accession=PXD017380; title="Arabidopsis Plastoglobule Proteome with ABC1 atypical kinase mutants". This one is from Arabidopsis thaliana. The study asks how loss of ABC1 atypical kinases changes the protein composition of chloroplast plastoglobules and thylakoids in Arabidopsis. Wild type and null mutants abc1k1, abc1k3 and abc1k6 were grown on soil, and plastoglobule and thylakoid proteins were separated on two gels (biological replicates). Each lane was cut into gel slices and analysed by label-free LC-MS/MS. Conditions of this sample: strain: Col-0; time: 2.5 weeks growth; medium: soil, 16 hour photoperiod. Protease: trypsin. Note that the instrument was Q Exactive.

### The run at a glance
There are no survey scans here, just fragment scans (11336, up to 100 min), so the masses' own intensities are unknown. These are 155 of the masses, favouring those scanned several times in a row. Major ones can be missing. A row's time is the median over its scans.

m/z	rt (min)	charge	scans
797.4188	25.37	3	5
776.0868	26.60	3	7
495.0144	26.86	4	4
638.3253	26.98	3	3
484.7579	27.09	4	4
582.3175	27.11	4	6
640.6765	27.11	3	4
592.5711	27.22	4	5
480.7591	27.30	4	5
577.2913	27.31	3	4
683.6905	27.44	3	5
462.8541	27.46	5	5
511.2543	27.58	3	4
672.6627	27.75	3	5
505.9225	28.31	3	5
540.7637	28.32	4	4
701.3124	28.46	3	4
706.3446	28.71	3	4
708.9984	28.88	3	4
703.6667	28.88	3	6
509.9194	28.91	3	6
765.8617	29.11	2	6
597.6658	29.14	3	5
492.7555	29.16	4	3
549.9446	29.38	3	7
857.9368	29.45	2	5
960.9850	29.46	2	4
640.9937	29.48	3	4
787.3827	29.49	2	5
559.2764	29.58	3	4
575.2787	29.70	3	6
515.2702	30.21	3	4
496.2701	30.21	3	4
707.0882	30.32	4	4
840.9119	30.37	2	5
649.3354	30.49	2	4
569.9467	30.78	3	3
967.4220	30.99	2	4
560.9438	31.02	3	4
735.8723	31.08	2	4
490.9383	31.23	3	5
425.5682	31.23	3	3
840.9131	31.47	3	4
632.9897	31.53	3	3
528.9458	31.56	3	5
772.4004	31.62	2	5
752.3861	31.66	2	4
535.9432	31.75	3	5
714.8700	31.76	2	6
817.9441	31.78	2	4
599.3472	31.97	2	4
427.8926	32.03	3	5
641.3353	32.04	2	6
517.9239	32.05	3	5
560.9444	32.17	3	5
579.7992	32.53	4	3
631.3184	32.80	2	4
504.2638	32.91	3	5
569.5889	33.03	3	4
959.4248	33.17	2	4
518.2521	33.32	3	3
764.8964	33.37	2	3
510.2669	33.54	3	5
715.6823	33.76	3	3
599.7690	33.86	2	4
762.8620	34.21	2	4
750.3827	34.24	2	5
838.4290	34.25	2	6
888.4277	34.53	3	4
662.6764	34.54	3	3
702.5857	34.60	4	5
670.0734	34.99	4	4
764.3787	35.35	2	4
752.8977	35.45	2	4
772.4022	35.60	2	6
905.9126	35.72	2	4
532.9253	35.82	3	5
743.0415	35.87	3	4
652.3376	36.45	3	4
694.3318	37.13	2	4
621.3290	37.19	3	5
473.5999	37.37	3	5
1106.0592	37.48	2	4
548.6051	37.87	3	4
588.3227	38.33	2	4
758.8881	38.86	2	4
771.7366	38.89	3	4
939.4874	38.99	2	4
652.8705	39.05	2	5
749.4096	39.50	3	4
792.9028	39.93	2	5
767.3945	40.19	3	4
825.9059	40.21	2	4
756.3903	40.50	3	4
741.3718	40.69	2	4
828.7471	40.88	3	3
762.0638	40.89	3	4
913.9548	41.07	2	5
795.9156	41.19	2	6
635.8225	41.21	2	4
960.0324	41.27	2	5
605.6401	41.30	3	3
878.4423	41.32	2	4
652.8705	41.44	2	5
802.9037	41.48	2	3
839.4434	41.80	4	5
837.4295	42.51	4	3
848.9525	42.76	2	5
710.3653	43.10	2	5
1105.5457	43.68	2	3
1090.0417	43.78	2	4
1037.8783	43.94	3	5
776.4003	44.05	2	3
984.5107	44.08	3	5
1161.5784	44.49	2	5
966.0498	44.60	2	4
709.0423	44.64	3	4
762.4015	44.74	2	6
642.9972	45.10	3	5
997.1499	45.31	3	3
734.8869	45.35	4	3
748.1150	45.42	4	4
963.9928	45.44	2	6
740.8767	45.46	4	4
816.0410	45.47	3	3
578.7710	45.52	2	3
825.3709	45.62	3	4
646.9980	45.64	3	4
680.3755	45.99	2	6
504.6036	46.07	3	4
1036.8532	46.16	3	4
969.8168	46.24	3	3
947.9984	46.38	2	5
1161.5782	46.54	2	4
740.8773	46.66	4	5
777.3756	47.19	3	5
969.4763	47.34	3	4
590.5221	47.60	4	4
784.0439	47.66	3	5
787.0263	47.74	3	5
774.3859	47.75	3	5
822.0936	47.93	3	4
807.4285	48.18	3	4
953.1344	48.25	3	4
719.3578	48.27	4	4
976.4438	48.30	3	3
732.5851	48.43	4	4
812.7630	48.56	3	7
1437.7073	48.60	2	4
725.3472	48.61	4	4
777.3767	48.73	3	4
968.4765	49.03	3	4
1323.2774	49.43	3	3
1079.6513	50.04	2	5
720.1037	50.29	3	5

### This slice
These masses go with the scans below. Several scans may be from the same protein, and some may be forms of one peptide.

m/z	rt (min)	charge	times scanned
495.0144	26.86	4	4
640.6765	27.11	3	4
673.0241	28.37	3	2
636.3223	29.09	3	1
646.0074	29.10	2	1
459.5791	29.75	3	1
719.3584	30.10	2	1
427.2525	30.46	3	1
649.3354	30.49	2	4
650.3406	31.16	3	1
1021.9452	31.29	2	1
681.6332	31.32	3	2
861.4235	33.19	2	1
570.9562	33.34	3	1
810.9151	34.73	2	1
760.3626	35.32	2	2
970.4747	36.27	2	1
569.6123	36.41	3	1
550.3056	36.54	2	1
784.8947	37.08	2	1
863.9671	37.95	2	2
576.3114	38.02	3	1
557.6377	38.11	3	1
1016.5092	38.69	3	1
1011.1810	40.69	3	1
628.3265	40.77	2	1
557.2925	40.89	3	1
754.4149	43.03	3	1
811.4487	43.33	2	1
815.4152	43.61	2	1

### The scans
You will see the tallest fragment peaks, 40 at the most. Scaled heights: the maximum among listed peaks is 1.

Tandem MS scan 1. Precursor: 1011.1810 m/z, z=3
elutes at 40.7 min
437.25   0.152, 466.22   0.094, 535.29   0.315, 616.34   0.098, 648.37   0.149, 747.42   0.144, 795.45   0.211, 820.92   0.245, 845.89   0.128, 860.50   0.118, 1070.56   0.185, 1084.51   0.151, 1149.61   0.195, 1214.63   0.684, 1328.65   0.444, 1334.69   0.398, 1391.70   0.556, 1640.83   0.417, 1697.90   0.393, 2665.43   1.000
Putative IDs:
1. LSHVGPGVLSMANAGPNTNGSQFFIC[Propionamide]TIK (0.40)
Source protein: Photosynthetic NDH subunit of lumenal location 5, chloroplastic (PNSL5, Q9ASS6), if the peptide is right
Fragment ions: y10 (1214.63) | b15 (1391.70) | y11 (1328.65) | y14 (1640.83) | b14 (1334.69) | y4 (535.29) | y14++ (820.92) | y6 (795.45) | b12 (1149.61) | y8 (1070.56) | b4 (437.25) | y5 (648.37) | b8 (747.42) | b9 (860.50)

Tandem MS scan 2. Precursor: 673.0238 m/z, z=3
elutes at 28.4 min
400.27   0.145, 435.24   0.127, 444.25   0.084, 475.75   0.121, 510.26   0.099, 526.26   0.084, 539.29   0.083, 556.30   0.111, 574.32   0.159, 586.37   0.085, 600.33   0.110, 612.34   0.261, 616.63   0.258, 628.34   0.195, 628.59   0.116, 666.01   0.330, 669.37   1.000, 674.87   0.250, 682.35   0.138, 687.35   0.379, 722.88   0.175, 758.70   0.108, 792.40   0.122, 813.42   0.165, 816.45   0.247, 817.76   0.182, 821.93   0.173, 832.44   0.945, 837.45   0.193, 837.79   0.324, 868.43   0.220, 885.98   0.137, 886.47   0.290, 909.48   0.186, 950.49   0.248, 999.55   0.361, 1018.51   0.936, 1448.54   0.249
Putative IDs:
1. TVK[Carbamidomethyl]STPQSIWYGPDRPK (0.25)
2. [Carbamidomethyl]-TVKSTPQSIWYGPDRPK (0.10)
Source protein: Chlorophyll a-b binding protein 2.2, chloroplastic (LHCB2.2, Q9S7J7) (or a close relative), if the peptide is right
Fragment ions, assuming the first: y6 (669.37) | y7 (832.44) | y8 (1018.51) | b9 (999.55) | b8 (886.47) | y5 (612.34) | b5 (574.32) | y3 (400.27)

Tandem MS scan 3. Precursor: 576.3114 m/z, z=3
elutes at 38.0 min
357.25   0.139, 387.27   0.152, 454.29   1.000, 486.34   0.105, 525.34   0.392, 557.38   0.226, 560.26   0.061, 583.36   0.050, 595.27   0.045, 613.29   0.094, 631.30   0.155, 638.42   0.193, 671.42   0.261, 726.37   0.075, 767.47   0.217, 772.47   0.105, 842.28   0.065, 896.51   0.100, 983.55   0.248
Putative IDs:
1. ALTSEEISEEIAPPLK (0.99)
Source protein: hypothetical protein (AT9943_LOCUS10837, A0A7G2ELC8)
Fragment ions: y4 (454.29) | y5 (525.34) | y9 (983.55) | y7 (767.47) | y6 (638.42) | b6 (631.30) | y3 (357.25) | y8 (896.51) | b6-H2O (613.29) | b7-H2O (726.37)

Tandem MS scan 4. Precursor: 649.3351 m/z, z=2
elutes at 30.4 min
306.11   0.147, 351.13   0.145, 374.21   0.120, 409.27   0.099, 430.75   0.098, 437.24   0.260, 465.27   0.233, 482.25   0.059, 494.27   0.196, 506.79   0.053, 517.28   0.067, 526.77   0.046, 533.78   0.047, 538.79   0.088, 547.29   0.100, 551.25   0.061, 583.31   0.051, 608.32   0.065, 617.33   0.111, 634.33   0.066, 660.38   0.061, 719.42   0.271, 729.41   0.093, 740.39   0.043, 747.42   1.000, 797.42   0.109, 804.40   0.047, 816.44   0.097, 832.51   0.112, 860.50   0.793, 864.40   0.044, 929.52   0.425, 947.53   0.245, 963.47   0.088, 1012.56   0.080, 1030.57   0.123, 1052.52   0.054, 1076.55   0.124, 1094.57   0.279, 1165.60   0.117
Putative IDs:
1. LSHVGPGVLSM[Oxidation]AN (0.99)
Source protein: Photosynthetic NDH subunit of lumenal location 5, chloroplastic (PNSL5, Q9ASS6)
Fragment ions: b8 (747.42) | b9 (860.50) | b10-H2O (929.52) | b11 (1094.57) | a8 (719.42) | b10 (947.53) | b10-H2O++ (465.27) | b5 (494.27) | b11-H2O (1076.55) | b11-CH4SO (1030.57) | b8++ (374.21) | b12 (1165.60) | a9 (832.51) | precursor-CH4SO++ (617.33) | y9-CH4SO (797.42) | b9++ (430.75) | b8-H2O (729.41) | b11-H2O++ (538.79) | y5 (551.25) | b12++ (583.31) | y8 (804.40) | y8-CH4SO (740.39)

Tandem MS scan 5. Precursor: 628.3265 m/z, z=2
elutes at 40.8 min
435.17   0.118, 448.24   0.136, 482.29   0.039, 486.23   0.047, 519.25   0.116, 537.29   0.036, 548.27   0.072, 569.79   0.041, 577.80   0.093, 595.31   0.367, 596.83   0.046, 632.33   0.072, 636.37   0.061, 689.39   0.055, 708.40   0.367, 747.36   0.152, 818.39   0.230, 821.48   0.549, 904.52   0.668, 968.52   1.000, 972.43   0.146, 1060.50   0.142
Putative IDs:
1. TWM[Oxidation]LIFTAEK (0.99)
Source protein: hypothetical protein (AT9943_LOCUS1560, A0A7G2DXL7)
Fragment ions: y8 (968.52) | y8-CH4SO (904.52) | y7 (821.48) | y6 (708.40) | y5 (595.31) | y4 (448.24) | b3 (435.17) | y9++ (577.80)

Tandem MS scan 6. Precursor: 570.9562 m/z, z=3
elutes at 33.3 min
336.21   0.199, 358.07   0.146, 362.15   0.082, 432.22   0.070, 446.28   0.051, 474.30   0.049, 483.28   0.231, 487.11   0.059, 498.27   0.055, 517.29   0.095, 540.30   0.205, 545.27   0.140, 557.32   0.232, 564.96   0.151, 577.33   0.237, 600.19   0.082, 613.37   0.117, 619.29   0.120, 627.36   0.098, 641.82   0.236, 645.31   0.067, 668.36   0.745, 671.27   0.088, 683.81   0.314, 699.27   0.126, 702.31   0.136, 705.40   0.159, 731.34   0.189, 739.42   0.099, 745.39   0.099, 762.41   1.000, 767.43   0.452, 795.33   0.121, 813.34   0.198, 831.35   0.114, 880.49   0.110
Putative IDs:
1. HVVFGQVIEGM[Oxidation]EVVK and an aluminium ion in place of three protons (+23.958 Da), position not fixed by the fragments (0.90)
Source protein: Photosynthetic NDH subunit of lumenal location 5, chloroplastic (PNSL5, Q9ASS6)
Fragment ions: b6 (668.36) | b7 (767.43) | b12++ (683.81) | b4 (483.28) | b5 (540.30) | b3 (336.21) | y7-H2O (813.34) | precursor-H2O+++ (564.96) | internal E[Cation:Al]GM[Oxidation] (358.07) | b11++ (619.29) | y7 (831.35) | internal E[Cation:Al]GM[Oxidation]E (487.11) | y4 (474.30)

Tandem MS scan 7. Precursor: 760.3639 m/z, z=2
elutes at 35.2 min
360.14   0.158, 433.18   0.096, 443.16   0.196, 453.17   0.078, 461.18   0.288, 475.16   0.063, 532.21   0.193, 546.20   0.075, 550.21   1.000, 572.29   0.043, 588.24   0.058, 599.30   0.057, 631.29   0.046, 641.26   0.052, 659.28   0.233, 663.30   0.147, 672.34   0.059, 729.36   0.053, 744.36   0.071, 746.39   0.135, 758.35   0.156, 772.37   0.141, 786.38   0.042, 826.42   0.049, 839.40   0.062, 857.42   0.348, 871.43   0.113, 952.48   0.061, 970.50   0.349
Putative IDs: unidentified

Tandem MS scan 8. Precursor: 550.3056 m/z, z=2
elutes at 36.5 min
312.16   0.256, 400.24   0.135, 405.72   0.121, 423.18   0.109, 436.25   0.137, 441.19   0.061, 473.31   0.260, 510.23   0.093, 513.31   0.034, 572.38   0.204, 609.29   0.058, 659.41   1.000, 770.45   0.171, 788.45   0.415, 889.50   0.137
Putative IDs:
1. [Gln->pyro-Glu]-QVTESVNVLK (0.99)
Source protein: hypothetical protein (AT9943_LOCUS1560, A0A7G2DXL7)
Fragment ions: y6 (659.41) | y7 (788.45) | y4 (473.31) | y5 (572.38) | y7-H2O (770.45) | y8-H2O++ (436.25) | y8 (889.50) | b4 (441.19) | b6-H2O (609.29)

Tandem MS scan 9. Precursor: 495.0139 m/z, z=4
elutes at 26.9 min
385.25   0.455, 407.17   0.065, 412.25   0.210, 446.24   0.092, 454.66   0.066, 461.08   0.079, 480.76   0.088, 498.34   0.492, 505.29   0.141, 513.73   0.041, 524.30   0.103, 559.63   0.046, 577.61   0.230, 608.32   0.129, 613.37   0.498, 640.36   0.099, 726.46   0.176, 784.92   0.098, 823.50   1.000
Putative IDs:
1. GPDHPH[Carbamidomethyl]EAQKPLDLPIR (0.35)
2. GPDHPHEAQK[Carbamidomethyl]PLDLPIR (0.20)
3. GPDH[Carbamidomethyl]PHEAQKPLDLPIR (0.10)
Source protein: Large ribosomal subunit protein uL13c (RPL13, Q9SYL9), if the peptide is right
Fragment ions, assuming the first: y7 (823.50) | y5 (613.37) | y4 (498.34) | y3 (385.25) | y7++ (412.25) | y6 (726.46) | y15+++ (608.32) | y13+++ (524.30) | y11++ (640.36) | y16++++ (480.76) | b4 (407.17) | b9++ (513.73)

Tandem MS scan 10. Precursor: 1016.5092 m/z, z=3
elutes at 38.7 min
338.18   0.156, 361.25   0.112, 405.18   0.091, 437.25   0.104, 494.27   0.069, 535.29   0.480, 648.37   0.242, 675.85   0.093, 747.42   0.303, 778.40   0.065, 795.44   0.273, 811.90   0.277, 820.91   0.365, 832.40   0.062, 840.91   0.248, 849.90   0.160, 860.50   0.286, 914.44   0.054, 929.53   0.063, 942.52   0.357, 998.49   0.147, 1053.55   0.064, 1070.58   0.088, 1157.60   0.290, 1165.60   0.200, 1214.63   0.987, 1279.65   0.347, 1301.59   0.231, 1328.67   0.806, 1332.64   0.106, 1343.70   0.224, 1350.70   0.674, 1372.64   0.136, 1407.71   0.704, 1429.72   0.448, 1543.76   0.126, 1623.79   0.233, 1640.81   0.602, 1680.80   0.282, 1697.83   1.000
Compared with scan 4, this peptide measures about 1749.85 Da heavier. Recurring here: that scan's b5, b8, b9 and b12.
Putative IDs:
1. LSHVGPGVLSM[Oxidation]ANAGPNTNGSQFFIC[Propionamide]TIK (0.90)
Source protein: Photosynthetic NDH subunit of lumenal location 5, chloroplastic (PNSL5, Q9ASS6)
Fragment ions: y15 (1697.83) | y10 (1214.63) | y11 (1328.67) | b15 (1407.71) | b14 (1350.70) | y14 (1640.81) | y4 (535.29) | y12 (1429.72) | y14++ (820.91) | y7 (942.52) | b13 (1279.65) | b8 (747.42) | y9 (1157.60) | b9 (860.50) | y15-NH3 (1680.80) | y14-H2O++ (811.90) | y6 (795.44) | y15-NH3++ (840.91) | y5 (648.37) | y14-NH3 (1623.79) | b15-CH4SO (1343.70) | b12 (1165.60) | b3 (338.18) | y13 (1543.76) | y3 (361.25) | b4 (437.25) | b14++ (675.85) | y8 (1070.58) | b5 (494.27) | y8-NH3 (1053.55) | b10-H2O (929.53)

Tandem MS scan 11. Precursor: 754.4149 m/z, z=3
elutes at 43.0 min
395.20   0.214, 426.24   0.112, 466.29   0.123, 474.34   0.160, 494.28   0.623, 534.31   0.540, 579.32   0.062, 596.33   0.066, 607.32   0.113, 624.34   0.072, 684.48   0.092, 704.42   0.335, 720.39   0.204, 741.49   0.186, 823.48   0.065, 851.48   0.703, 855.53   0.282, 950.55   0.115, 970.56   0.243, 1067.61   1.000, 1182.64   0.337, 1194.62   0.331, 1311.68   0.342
Putative IDs:
1. GSLHVPLFVEDPDNGPITLLK (0.99)
Source protein: Rhodanese-like domain-containing protein 10 (STR10, Q9SR92)
Fragment ions: y10 (1067.61) | b8 (851.48) | b5 (494.28) | y10++ (534.31) | y12 (1311.68) | y11 (1182.64) | b7 (704.42) | b11 (1194.62) | y8 (855.53) | y9 (970.56) | b4 (395.20) | y7 (741.49) | y4 (474.34) | b9 (950.55) | b8++ (426.24) | y6 (684.48)

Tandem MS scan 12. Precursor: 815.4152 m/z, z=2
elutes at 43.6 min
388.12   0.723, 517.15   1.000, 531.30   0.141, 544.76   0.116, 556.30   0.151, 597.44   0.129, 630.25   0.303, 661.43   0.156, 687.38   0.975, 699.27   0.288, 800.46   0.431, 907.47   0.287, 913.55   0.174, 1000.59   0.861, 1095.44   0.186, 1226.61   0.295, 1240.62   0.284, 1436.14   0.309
Putative IDs:
1. [Gln->pyro-Glu]-QEM[Oxidation]ELSLIGLQNAGK (0.90)
Source protein: ADP-ribosylation factor-like protein 8a (ARL8A, Q8VY57) (or a close relative)
Fragment ions: y7 (687.38) | y10 (1000.59) | b3 (388.12) | y8 (800.46) | b5 (630.25) | b6-H2O (699.27) | y9 (913.55)

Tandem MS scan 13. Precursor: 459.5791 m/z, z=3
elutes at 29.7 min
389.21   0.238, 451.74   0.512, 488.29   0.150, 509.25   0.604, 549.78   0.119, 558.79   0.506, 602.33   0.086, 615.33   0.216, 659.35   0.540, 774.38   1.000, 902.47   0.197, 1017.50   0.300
Putative IDs:
1. FLVDKDGNVVDR (0.99)
Source protein: Probable phospholipid hydroperoxide glutathione peroxidase 6, mitochondrial (GPX6, O48646)
Fragment ions: y7 (774.38) | y9++ (509.25) | y6 (659.35) | y8++ (451.74) | y10++ (558.79) | y9 (1017.50) | y3 (389.21) | y11++ (615.33) | y8 (902.47) | y10-H2O++ (549.78) | y5 (602.33)

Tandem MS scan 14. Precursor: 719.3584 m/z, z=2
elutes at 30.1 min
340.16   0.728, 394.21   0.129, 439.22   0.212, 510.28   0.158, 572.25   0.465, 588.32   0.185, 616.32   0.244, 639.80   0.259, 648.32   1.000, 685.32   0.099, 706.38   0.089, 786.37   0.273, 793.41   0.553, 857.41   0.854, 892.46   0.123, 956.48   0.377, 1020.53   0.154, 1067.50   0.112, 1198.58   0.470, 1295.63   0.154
Putative IDs:
1. AAPNQVATIYDM[Oxidation]K (0.99)
Source protein: Photosynthetic NDH subunit of lumenal location 1, chloroplastic (PNSL1, O80634)
Fragment ions: y11++ (648.32) | y7 (857.41) | internal PNQ (340.16) | y7-CH4SO (793.41) | y10 (1198.58) | y4 (572.25) | y8 (956.48) | y6 (786.37) | y11-NH3++ (639.80) | y11-CH4SO++ (616.32) | y11 (1295.63) | y9-NH3 (1067.50) | y5 (685.32)

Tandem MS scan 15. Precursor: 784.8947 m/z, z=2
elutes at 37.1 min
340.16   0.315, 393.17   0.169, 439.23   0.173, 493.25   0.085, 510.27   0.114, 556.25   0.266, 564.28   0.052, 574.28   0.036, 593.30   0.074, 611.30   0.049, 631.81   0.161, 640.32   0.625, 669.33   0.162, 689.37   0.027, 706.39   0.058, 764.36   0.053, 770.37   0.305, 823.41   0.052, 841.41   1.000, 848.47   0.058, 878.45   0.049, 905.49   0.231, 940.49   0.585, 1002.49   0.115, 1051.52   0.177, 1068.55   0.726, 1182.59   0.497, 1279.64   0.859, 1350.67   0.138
Putative IDs:
1. FAAPNQVATIYDMK (0.99)
Source protein: Photosynthetic NDH subunit of lumenal location 1, chloroplastic (PNSL1, O80634)
Fragment ions: y7 (841.41) | y11 (1279.64) | y9 (1068.55) | y11++ (640.32) | y8 (940.49) | y10 (1182.59) | internal PNQ (340.16) | y6 (770.37) | y4 (556.25) | y9-NH3 (1051.52) | y5 (669.33) | y11-NH3++ (631.81) | y12 (1350.67) | y7-H2O (823.41) | b6-H2O (611.30)

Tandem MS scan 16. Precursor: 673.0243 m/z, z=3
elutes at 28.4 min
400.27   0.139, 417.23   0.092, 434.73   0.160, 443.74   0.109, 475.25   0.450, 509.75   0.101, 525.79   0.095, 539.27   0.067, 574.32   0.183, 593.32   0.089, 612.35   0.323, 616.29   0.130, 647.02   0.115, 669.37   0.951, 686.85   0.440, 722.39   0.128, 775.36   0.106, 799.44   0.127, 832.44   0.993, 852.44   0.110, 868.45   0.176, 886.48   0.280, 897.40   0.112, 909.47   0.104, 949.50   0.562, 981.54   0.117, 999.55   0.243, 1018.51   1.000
Putative IDs:
1. TVK[Carbamidomethyl]STPQSIWYGPDRPK (0.50)
2. [Carbamidomethyl]-TVKSTPQSIWYGPDRPK (0.20)
Source protein: Chlorophyll a-b binding protein 2.2, chloroplastic (LHCB2.2, Q9S7J7) (or a close relative), if the peptide is right
Fragment ions, assuming the first: y8 (1018.51) | y7 (832.44) | y6 (669.37) | y16-H2O++ (949.50) | y5 (612.35) | b8 (886.48) | b9 (999.55) | b5 (574.32) | b8-H2O (868.45) | b8-H2O++ (434.73) | y3 (400.27) | b7 (799.44) | b9-H2O (981.54) | b8++ (443.74) | y8++ (509.75) | b10++ (593.32)

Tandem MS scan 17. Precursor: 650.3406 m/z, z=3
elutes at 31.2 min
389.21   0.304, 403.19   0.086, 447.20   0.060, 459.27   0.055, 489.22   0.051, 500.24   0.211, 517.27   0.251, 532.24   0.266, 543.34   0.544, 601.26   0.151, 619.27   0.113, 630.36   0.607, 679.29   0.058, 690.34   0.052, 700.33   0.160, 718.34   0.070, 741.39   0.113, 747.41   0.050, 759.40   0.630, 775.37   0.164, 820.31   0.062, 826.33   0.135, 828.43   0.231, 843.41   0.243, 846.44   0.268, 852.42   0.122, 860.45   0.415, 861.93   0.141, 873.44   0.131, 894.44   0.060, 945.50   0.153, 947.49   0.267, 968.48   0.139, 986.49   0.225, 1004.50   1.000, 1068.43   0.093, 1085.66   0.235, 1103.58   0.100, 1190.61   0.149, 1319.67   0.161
Putative IDs:
1. VKPGTFESVGSTELQNAGK (0.99)
Source protein: Rhodanese-like domain-containing protein 9, chloroplastic (STR9, O48529)
Fragment ions: y10 (1004.50) | b7 (759.40) | b6 (630.36) | y8 (860.45) | y4 (389.21) | b8 (846.44) | y9 (947.49) | internal PGTFE (532.24) | y5 (517.27) | y8-NH3 (843.41) | b8-H2O (828.43) | y10-H2O (986.49) | y5-NH3 (500.24) | y15-H2O++ (775.37) | b13 (1319.67) | b9 (945.50) | b12 (1190.61) | b17++ (873.44) | y17-H2O++ (852.42) | internal PGTFES (619.27) | b7-H2O (741.39) | y11 (1103.58)

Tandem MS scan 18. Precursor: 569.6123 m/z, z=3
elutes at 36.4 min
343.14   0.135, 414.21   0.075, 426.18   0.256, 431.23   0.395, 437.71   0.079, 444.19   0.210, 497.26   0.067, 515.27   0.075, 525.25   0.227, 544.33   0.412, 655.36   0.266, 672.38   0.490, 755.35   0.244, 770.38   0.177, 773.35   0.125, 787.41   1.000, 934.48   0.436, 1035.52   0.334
Putative IDs:
1. PGGMTVETFDQLQQR (0.99)
Source protein: Large ribosomal subunit protein uL13c (RPL13, Q9SYL9)
Fragment ions: y6 (787.41) | y5 (672.38) | y7 (934.48) | y4 (544.33) | y3 (431.23) | y8 (1035.52) | y5-NH3 (655.36) | b5-H2O (426.18) | b8-H2O (755.35) | b6-H2O (525.25) | b5 (444.19) | y6-NH3 (770.38) | b8 (773.35) | y3-NH3 (414.21)

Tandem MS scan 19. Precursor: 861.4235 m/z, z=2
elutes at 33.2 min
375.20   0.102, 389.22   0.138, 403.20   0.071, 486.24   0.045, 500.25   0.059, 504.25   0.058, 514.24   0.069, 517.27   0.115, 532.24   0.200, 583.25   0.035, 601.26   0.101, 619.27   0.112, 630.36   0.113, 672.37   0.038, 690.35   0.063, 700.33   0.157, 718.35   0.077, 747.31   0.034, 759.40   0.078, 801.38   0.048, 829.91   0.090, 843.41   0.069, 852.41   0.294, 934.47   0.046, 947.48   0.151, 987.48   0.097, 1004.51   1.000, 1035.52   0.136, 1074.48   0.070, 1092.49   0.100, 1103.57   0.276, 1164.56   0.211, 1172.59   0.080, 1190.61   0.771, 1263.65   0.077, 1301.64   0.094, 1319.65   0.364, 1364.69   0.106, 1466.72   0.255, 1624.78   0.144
Against scan 17, the neutral mass is about 227.17 Da lighter. Recurring here: scan 17's y4, y5, y9, y10 and y11. Shifted by that mass: that scan's b6 to 403.20 (b4 here), b7 to 532.24 (b5 here), b8 to 619.27 (b6 here), b9 to 718.35 (b7 here), b13 to 1092.49 (b11 here).
Putative IDs:
1. PGTFESVGSTELQNAGK (0.99)
Source protein: Rhodanese-like domain-containing protein 9, chloroplastic (STR9, O48529)
Fragment ions: y10 (1004.51) | y12 (1190.61) | y13 (1319.65) | precursor-H2O++ (852.41) | y11 (1103.57) | y14 (1466.72) | b5 (532.24) | b7-H2O (700.33) | y9 (947.48) | y16 (1624.78) | y4 (389.22) | y5 (517.27) | y6 (630.36) | b6 (619.27) | a4 (375.20) | b6-H2O (601.26) | b11 (1092.49) | y10-NH3 (987.48) | y13-H2O (1301.64) | y12-H2O (1172.59) | y7 (759.40) | b7 (718.35) | b4 (403.20) | b11-H2O (1074.48) | b5-H2O (514.24) | a7 (690.35) | y5-NH3 (500.25)

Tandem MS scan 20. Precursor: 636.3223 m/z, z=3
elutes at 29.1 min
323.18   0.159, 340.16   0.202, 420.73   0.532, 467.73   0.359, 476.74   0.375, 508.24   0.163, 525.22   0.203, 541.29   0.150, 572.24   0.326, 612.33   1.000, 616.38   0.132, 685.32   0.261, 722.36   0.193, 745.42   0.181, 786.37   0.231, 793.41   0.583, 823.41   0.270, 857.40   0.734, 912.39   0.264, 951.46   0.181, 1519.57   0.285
Putative IDs:
1. [Carbamidomethyl]-HKFAAPNQVATIYDM[Oxidation]K (0.25)
2. H[Carbamidomethyl]KFAAPNQVATIYDM[Oxidation]K (0.25)
3. HK[Carbamidomethyl]FAAPNQVATIYDM[Oxidation]K (0.25)
Source protein: Photosynthetic NDH subunit of lumenal location 1, chloroplastic (PNSL1, O80634), if the peptide is right
Fragment ions, assuming the first: b5 (612.33) | y7 (857.40) | b8-NH3++ (467.73) | y4 (572.24) | b7 (823.41) | y5 (685.32) | y6 (786.37) | internal PNQ (340.16) | b8 (951.46) | b2 (323.18) | b4 (541.29)

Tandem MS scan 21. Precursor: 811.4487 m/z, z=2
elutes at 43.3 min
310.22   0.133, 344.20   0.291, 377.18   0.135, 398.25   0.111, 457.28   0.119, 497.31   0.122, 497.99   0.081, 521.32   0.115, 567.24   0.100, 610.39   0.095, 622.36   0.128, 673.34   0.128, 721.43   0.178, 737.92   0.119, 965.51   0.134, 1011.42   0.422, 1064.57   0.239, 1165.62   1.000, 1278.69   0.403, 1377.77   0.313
Putative IDs:
1. FPVITDEVVTFNIK (0.99)
Source protein: Outer envelope pore protein 21A, chloroplastic (OEP21A, Q6ID99)
Fragment ions: y10 (1165.62) | y11 (1278.69) | y12 (1377.77) | b3 (344.20) | y9 (1064.57) | y6 (721.43) | internal PVI (310.22) | y5 (622.36) | b6 (673.34) | b4 (457.28) | y13++ (737.92) | y4 (521.32)

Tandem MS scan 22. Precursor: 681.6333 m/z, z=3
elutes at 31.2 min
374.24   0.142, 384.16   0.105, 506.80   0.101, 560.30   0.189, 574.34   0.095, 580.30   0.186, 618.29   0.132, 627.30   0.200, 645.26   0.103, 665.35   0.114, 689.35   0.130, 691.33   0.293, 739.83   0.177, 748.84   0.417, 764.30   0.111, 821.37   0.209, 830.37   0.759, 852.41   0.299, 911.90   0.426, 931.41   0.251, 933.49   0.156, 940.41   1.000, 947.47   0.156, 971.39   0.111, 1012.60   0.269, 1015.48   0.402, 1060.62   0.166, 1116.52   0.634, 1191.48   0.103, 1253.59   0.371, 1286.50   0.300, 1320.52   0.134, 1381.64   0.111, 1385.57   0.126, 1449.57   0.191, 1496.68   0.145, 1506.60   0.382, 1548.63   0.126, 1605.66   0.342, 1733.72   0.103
Putative IDs:
1. YGYYDGAHTYYEGEVQK (0.99)
Source protein: Photosynthetic NDH subunit of subcomplex B 5, chloroplastic (PNSB5, Q9FG89)
Fragment ions: y16++ (940.41) | y14++ (830.37) | y9 (1116.52) | y15++ (911.90) | y13++ (748.84) | y8 (1015.48) | y10 (1253.59) | y7 (852.41) | y12++ (691.33) | y16-H2O++ (931.41) | y14-H2O++ (821.37) | y10++ (627.30) | y5 (560.30) | y13-H2O++ (739.83) | y13 (1496.68) | y3 (374.24) | y10-H2O++ (618.29) | y6 (689.35) | y12 (1381.64) | b3 (384.16) | b10 (1191.48)

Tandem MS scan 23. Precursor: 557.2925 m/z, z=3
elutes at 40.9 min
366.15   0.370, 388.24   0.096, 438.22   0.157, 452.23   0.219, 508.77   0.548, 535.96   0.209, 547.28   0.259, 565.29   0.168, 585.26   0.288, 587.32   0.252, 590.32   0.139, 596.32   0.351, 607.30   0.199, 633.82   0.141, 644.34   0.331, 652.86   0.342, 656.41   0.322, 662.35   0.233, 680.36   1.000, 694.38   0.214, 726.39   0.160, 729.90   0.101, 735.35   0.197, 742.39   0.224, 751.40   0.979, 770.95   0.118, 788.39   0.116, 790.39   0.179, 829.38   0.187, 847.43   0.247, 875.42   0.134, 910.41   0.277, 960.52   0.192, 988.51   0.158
Putative IDs:
1. FAM[Oxidation]LGAAGAIAPEILGK with an aluminium ion in place of three protons (+23.958 Da) (unlocalised) (0.40)
Source protein: Photosystem I chlorophyll a/b-binding protein 3-1, chloroplastic (LHCA3, Q9SY97), if the peptide is right
Fragment ions: y6 (680.36) | y7 (751.40) | b3 (366.15) | y13++ (596.32) | y14++ (652.86) | y14-NH3++ (644.34) | y13-H2O++ (587.32) | y6-H2O (662.35) | y15-CH4SO++ (694.38) | precursor-CH4SO+++ (535.96) | b6 (607.30) | b8 (735.35) | y5-H2O (565.29) | y15++ (726.39) | b9-H2O (788.39)

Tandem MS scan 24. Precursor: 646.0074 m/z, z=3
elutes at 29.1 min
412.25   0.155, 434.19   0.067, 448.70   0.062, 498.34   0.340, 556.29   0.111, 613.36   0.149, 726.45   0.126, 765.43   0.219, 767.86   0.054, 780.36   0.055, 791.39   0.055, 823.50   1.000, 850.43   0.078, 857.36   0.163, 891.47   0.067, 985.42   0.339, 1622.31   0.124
Putative IDs:
1. GPDHPH[Oxidation]EAQKPLDLPIR (0.40)
2. GPDHP[Oxidation]HEAQKPLDLPIR (0.30)
Source protein: Large ribosomal subunit protein uL13c (RPL13, Q9SYL9), if the peptide is right
Fragment ions, assuming the first: y7 (823.50) | y4 (498.34) | b9 (985.42) | y13++ (765.43) | b8 (857.36) | y7++ (412.25) | y5 (613.36) | y6 (726.45) | y15++ (891.47)

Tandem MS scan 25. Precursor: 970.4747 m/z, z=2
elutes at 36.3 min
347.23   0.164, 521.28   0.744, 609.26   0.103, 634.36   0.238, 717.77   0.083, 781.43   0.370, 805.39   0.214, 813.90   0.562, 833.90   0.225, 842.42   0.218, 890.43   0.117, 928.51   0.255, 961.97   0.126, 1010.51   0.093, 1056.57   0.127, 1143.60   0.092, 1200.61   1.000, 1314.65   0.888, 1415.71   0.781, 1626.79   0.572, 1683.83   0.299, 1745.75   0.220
Putative IDs:
1. ANAGPNTNGSQFFIC[Carbamidomethyl]TIK (0.99)
Source protein: Photosynthetic NDH subunit of lumenal location 5, chloroplastic (PNSL5, Q9ASS6)
Fragment ions: y10 (1200.61) | y11 (1314.65) | y12 (1415.71) | y4 (521.28) | y14 (1626.79) | y14++ (813.90) | y6 (781.43) | y15 (1683.83) | y7 (928.51) | y5 (634.36) | y15-NH3++ (833.90) | y15++ (842.42) | y14-NH3++ (805.39) | y8 (1056.57) | precursor-NH3++ (961.97) | b7-NH3 (609.26) | y9 (1143.60)

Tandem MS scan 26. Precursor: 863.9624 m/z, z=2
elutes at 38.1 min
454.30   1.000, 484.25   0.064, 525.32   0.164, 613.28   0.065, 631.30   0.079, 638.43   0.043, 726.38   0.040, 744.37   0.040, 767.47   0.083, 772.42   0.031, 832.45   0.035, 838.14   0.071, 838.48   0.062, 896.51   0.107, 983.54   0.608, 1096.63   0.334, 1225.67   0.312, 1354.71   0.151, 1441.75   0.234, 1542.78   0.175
Same neutral mass as scan 3, at another charge and at about the same time. The peaks in common include scan 3's b6, y4, y6, y7, y8 and y9.
Putative IDs:
1. ALTSEEISEEIAPPLK (0.99)
Source protein: hypothetical protein (AT9943_LOCUS10837, A0A7G2ELC8)
Fragment ions: y4 (454.30) | y9 (983.54) | y10 (1096.63) | y11 (1225.67) | y13 (1441.75) | y14 (1542.78) | y12 (1354.71) | y8 (896.51) | y7 (767.47) | b6 (631.30) | b6-H2O (613.28) | b5-H2O (484.25) | y6 (638.43) | b7 (744.37) | b7-H2O (726.38)

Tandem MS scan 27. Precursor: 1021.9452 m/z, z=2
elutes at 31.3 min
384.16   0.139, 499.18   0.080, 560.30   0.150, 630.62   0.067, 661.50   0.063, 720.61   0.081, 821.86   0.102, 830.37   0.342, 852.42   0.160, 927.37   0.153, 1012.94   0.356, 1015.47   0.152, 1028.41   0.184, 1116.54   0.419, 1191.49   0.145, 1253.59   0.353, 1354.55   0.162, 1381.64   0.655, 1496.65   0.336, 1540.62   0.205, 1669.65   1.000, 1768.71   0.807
Same neutral mass as scan 22, in a different charge state and at about the same time. Recurring here: scan 22's y5, y7, y8, y9, y10, y12, y13 and y14++.
Putative IDs:
1. YGYYDGAHTYYEGEVQK (0.99)
Source protein: Photosynthetic NDH subunit of subcomplex B 5, chloroplastic (PNSB5, Q9FG89)
Fragment ions: b14 (1669.65) | b15 (1768.71) | y12 (1381.64) | y9 (1116.54) | precursor-H2O++ (1012.94) | y10 (1253.59) | y14++ (830.37) | y13 (1496.65) | b13 (1540.62) | b9 (1028.41) | b11 (1354.55) | y7 (852.42) | b8 (927.37) | y8 (1015.47) | y5 (560.30) | b10 (1191.49) | b3 (384.16) | y14-NH3++ (821.86) | internal GYYD (499.18)

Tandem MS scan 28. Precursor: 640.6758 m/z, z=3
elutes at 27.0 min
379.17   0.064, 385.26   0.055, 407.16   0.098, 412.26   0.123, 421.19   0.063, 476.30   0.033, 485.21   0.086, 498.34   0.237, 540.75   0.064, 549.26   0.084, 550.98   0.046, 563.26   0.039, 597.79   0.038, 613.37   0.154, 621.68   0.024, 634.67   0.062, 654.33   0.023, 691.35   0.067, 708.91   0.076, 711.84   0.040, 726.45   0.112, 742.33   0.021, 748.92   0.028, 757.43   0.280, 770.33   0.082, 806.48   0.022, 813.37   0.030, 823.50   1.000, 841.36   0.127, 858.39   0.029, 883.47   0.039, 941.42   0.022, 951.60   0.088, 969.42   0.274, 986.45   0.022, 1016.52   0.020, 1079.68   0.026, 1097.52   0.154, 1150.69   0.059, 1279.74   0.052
Putative IDs:
1. GPDHPHEAQKPLDLPIR (0.99)
Source protein: Large ribosomal subunit protein uL13c (RPL13, Q9SYL9)
Fragment ions: y7 (823.50) | y13++ (757.43) | b9 (969.42) | y4 (498.34) | y5 (613.37) | b10 (1097.52) | b8 (841.36) | y7++ (412.26) | y6 (726.45) | b4 (407.16) | y8 (951.60) | b9++ (485.21) | b10++ (549.26) | b7 (770.33) | y12++ (708.91) | internal PHEAQK (691.35) | b10-NH3++ (540.75) | b8++ (421.19) | precursor-H2O+++ (634.67) | y10 (1150.69) | y3 (385.26) | y11 (1279.74) | y14+++ (550.98) | b13++ (711.84) | y15++ (883.47) | internal PHEAQ (563.26) | b11++ (597.79) | y8++ (476.30) | a8 (813.37) | y13-NH3++ (748.92) | b12++ (654.33) | a9 (941.42) | y7-NH3 (806.48) | a7 (742.33)

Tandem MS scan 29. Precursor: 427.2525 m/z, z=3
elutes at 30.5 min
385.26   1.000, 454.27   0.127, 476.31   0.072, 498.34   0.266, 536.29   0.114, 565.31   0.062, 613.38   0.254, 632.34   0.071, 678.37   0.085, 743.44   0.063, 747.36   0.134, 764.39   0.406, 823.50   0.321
Against scan 28, this peptide measures about 640.27 Da lighter. Recurring here: that scan's y3, y4, y5, y7 and y8++.
Putative IDs:
1. EAQKPLDLPIR (0.99)
Source protein: Large ribosomal subunit protein uL13c (RPL13, Q9SYL9)
Fragment ions: y3 (385.26) | b7-H2O (764.39) | y7 (823.50) | y4 (498.34) | y5 (613.38) | b5-H2O (536.29) | y8++ (476.31)

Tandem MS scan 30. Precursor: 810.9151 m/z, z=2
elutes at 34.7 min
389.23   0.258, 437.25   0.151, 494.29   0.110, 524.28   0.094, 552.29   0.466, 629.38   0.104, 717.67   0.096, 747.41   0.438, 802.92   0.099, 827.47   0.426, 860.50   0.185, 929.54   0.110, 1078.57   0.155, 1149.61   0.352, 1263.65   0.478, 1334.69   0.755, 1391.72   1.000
Relative to scan 10, this peptide measures about 1426.69 Da lighter. Shared peaks include scan 10's b4, b8 and b9.
Putative IDs:
1. LSHVGPGVLSMANAGPN (0.99)
Source protein: Photosynthetic NDH subunit of lumenal location 5, chloroplastic (PNSL5, Q9ASS6)
Fragment ions: b15 (1391.72) | b14 (1334.69) | b13 (1263.65) | b8 (747.41) | b12 (1149.61) | b9 (860.50) | b11 (1078.57) | b4 (437.25)

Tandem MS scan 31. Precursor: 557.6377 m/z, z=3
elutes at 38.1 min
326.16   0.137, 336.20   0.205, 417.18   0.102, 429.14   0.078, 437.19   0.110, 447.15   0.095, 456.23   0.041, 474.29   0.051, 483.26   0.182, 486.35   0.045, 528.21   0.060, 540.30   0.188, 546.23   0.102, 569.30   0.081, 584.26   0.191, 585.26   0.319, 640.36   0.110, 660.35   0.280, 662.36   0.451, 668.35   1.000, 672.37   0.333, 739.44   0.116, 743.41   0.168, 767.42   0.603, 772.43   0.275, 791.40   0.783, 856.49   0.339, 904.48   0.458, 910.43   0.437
Relative to scan 6, this peptide measures about 39.96 Da lighter. Shared peaks include scan 6's b5, b6, b7 and y4. Moved by the same mass: scan 6's y7 to 791.40.
Putative IDs:
1. HVVFGQVIEGMEVVK (0.99)
Source protein: Photosynthetic NDH subunit of lumenal location 5, chloroplastic (PNSL5, Q9ASS6)
Fragment ions: b6 (668.35) | y7 (791.40) | b7 (767.42) | y8 (904.48) | y6 (662.36) | b5 (540.30) | b6-NH3++ (326.16) | a6 (640.36) | internal GMEV (417.18) | y4 (474.29)

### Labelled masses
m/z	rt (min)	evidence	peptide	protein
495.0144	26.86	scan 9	GPDHPH[Carbamidomethyl]EAQKPLDLPIR (only a guess)	RPL13, if the peptide is right
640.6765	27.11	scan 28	GPDHPHEAQKPLDLPIR	RPL13
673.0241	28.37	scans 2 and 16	TVK[Carbamidomethyl]STPQSIWYGPDRPK (uncertain)	LHCB2.2 (or a close relative), if the peptide is right
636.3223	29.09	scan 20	[Carbamidomethyl]-HKFAAPNQVATIYDM[Oxidation]K (only a guess)	PNSL1, if the peptide is right
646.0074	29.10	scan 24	GPDHPH[Oxidation]EAQKPLDLPIR (only a guess)	RPL13, if the peptide is right
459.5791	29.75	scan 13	FLVDKDGNVVDR	GPX6
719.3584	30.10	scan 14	AAPNQVATIYDM[Oxidation]K	PNSL1
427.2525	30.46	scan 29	EAQKPLDLPIR	RPL13
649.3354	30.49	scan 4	LSHVGPGVLSM[Oxidation]AN	PNSL5
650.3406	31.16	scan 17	VKPGTFESVGSTELQNAGK	STR9
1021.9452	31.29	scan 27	YGYYDGAHTYYEGEVQK	PNSB5
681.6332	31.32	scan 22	YGYYDGAHTYYEGEVQK	PNSB5
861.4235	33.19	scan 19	PGTFESVGSTELQNAGK	STR9
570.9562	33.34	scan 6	HVVFGQVIEGM[Oxidation]EVVK with an aluminium ion in place of three protons (+23.958 Da); the site is not settled	PNSL5
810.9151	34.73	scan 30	LSHVGPGVLSMANAGPN	PNSL5
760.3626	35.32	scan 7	unlabelled	-
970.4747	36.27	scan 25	ANAGPNTNGSQFFIC[Carbamidomethyl]TIK	PNSL5
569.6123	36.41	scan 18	PGGMTVETFDQLQQR	RPL13
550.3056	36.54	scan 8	[Gln->pyro-Glu]-QVTESVNVLK	hypothetical protein (A0A7G2DXL7)
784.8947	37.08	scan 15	FAAPNQVATIYDMK	PNSL1
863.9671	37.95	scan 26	ALTSEEISEEIAPPLK	hypothetical protein (A0A7G2ELC8)
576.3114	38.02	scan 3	ALTSEEISEEIAPPLK	hypothetical protein (A0A7G2ELC8)
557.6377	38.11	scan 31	HVVFGQVIEGMEVVK	PNSL5
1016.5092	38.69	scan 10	LSHVGPGVLSM[Oxidation]ANAGPNTNGSQFFIC[Propionamide]TIK	PNSL5
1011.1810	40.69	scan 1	LSHVGPGVLSMANAGPNTNGSQFFIC[Propionamide]TIK (only a guess)	PNSL5, if the peptide is right
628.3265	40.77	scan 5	TWM[Oxidation]LIFTAEK	hypothetical protein (A0A7G2DXL7)
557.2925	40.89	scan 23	FAM[Oxidation]LGAAGAIAPEILGK with an aluminium ion in place of three protons (+23.958 Da); the site is not settled (only a guess)	LHCA3, if the peptide is right
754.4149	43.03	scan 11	GSLHVPLFVEDPDNGPITLLK	STR10
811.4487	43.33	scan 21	FPVITDEVVTFNIK	OEP21A
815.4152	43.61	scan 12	[Gln->pyro-Glu]-QEM[Oxidation]ELSLIGLQNAGK	ARL8A (or a close relative)

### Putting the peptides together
- Scans 4, 6, 10, 25, 30 and 31: 5 peptides of Photosynthetic NDH subunit of lumenal location 5, chloroplastic (PNSL5, Q9ASS6). These scans cover residues 179-207 and 215-229 of its 259 residues. Scan 1 may belong here too.
- Scans 5 and 8: 2 peptides of hypothetical protein (AT9943_LOCUS1560, A0A7G2DXL7). These scans cover residues 49-58 and 101-110 of its 423 residues.
- Scans 14 and 15: 2 peptides of Photosynthetic NDH subunit of lumenal location 1, chloroplastic (PNSL1, O80634). These scans cover residues 158-171 of its 238 residues. Scan 20 may belong here too.
- Scans 17 and 19: 2 peptides of Rhodanese-like domain-containing protein 9, chloroplastic (STR9, O48529). These scans cover residues 176-194 of its 234 residues.
- Scans 18, 28 and 29: 3 peptides of Large ribosomal subunit protein uL13c (RPL13, Q9SYL9). These scans cover residues 171-185 and 217-233 of its 241 residues. Scans 9 and 24 may belong here too.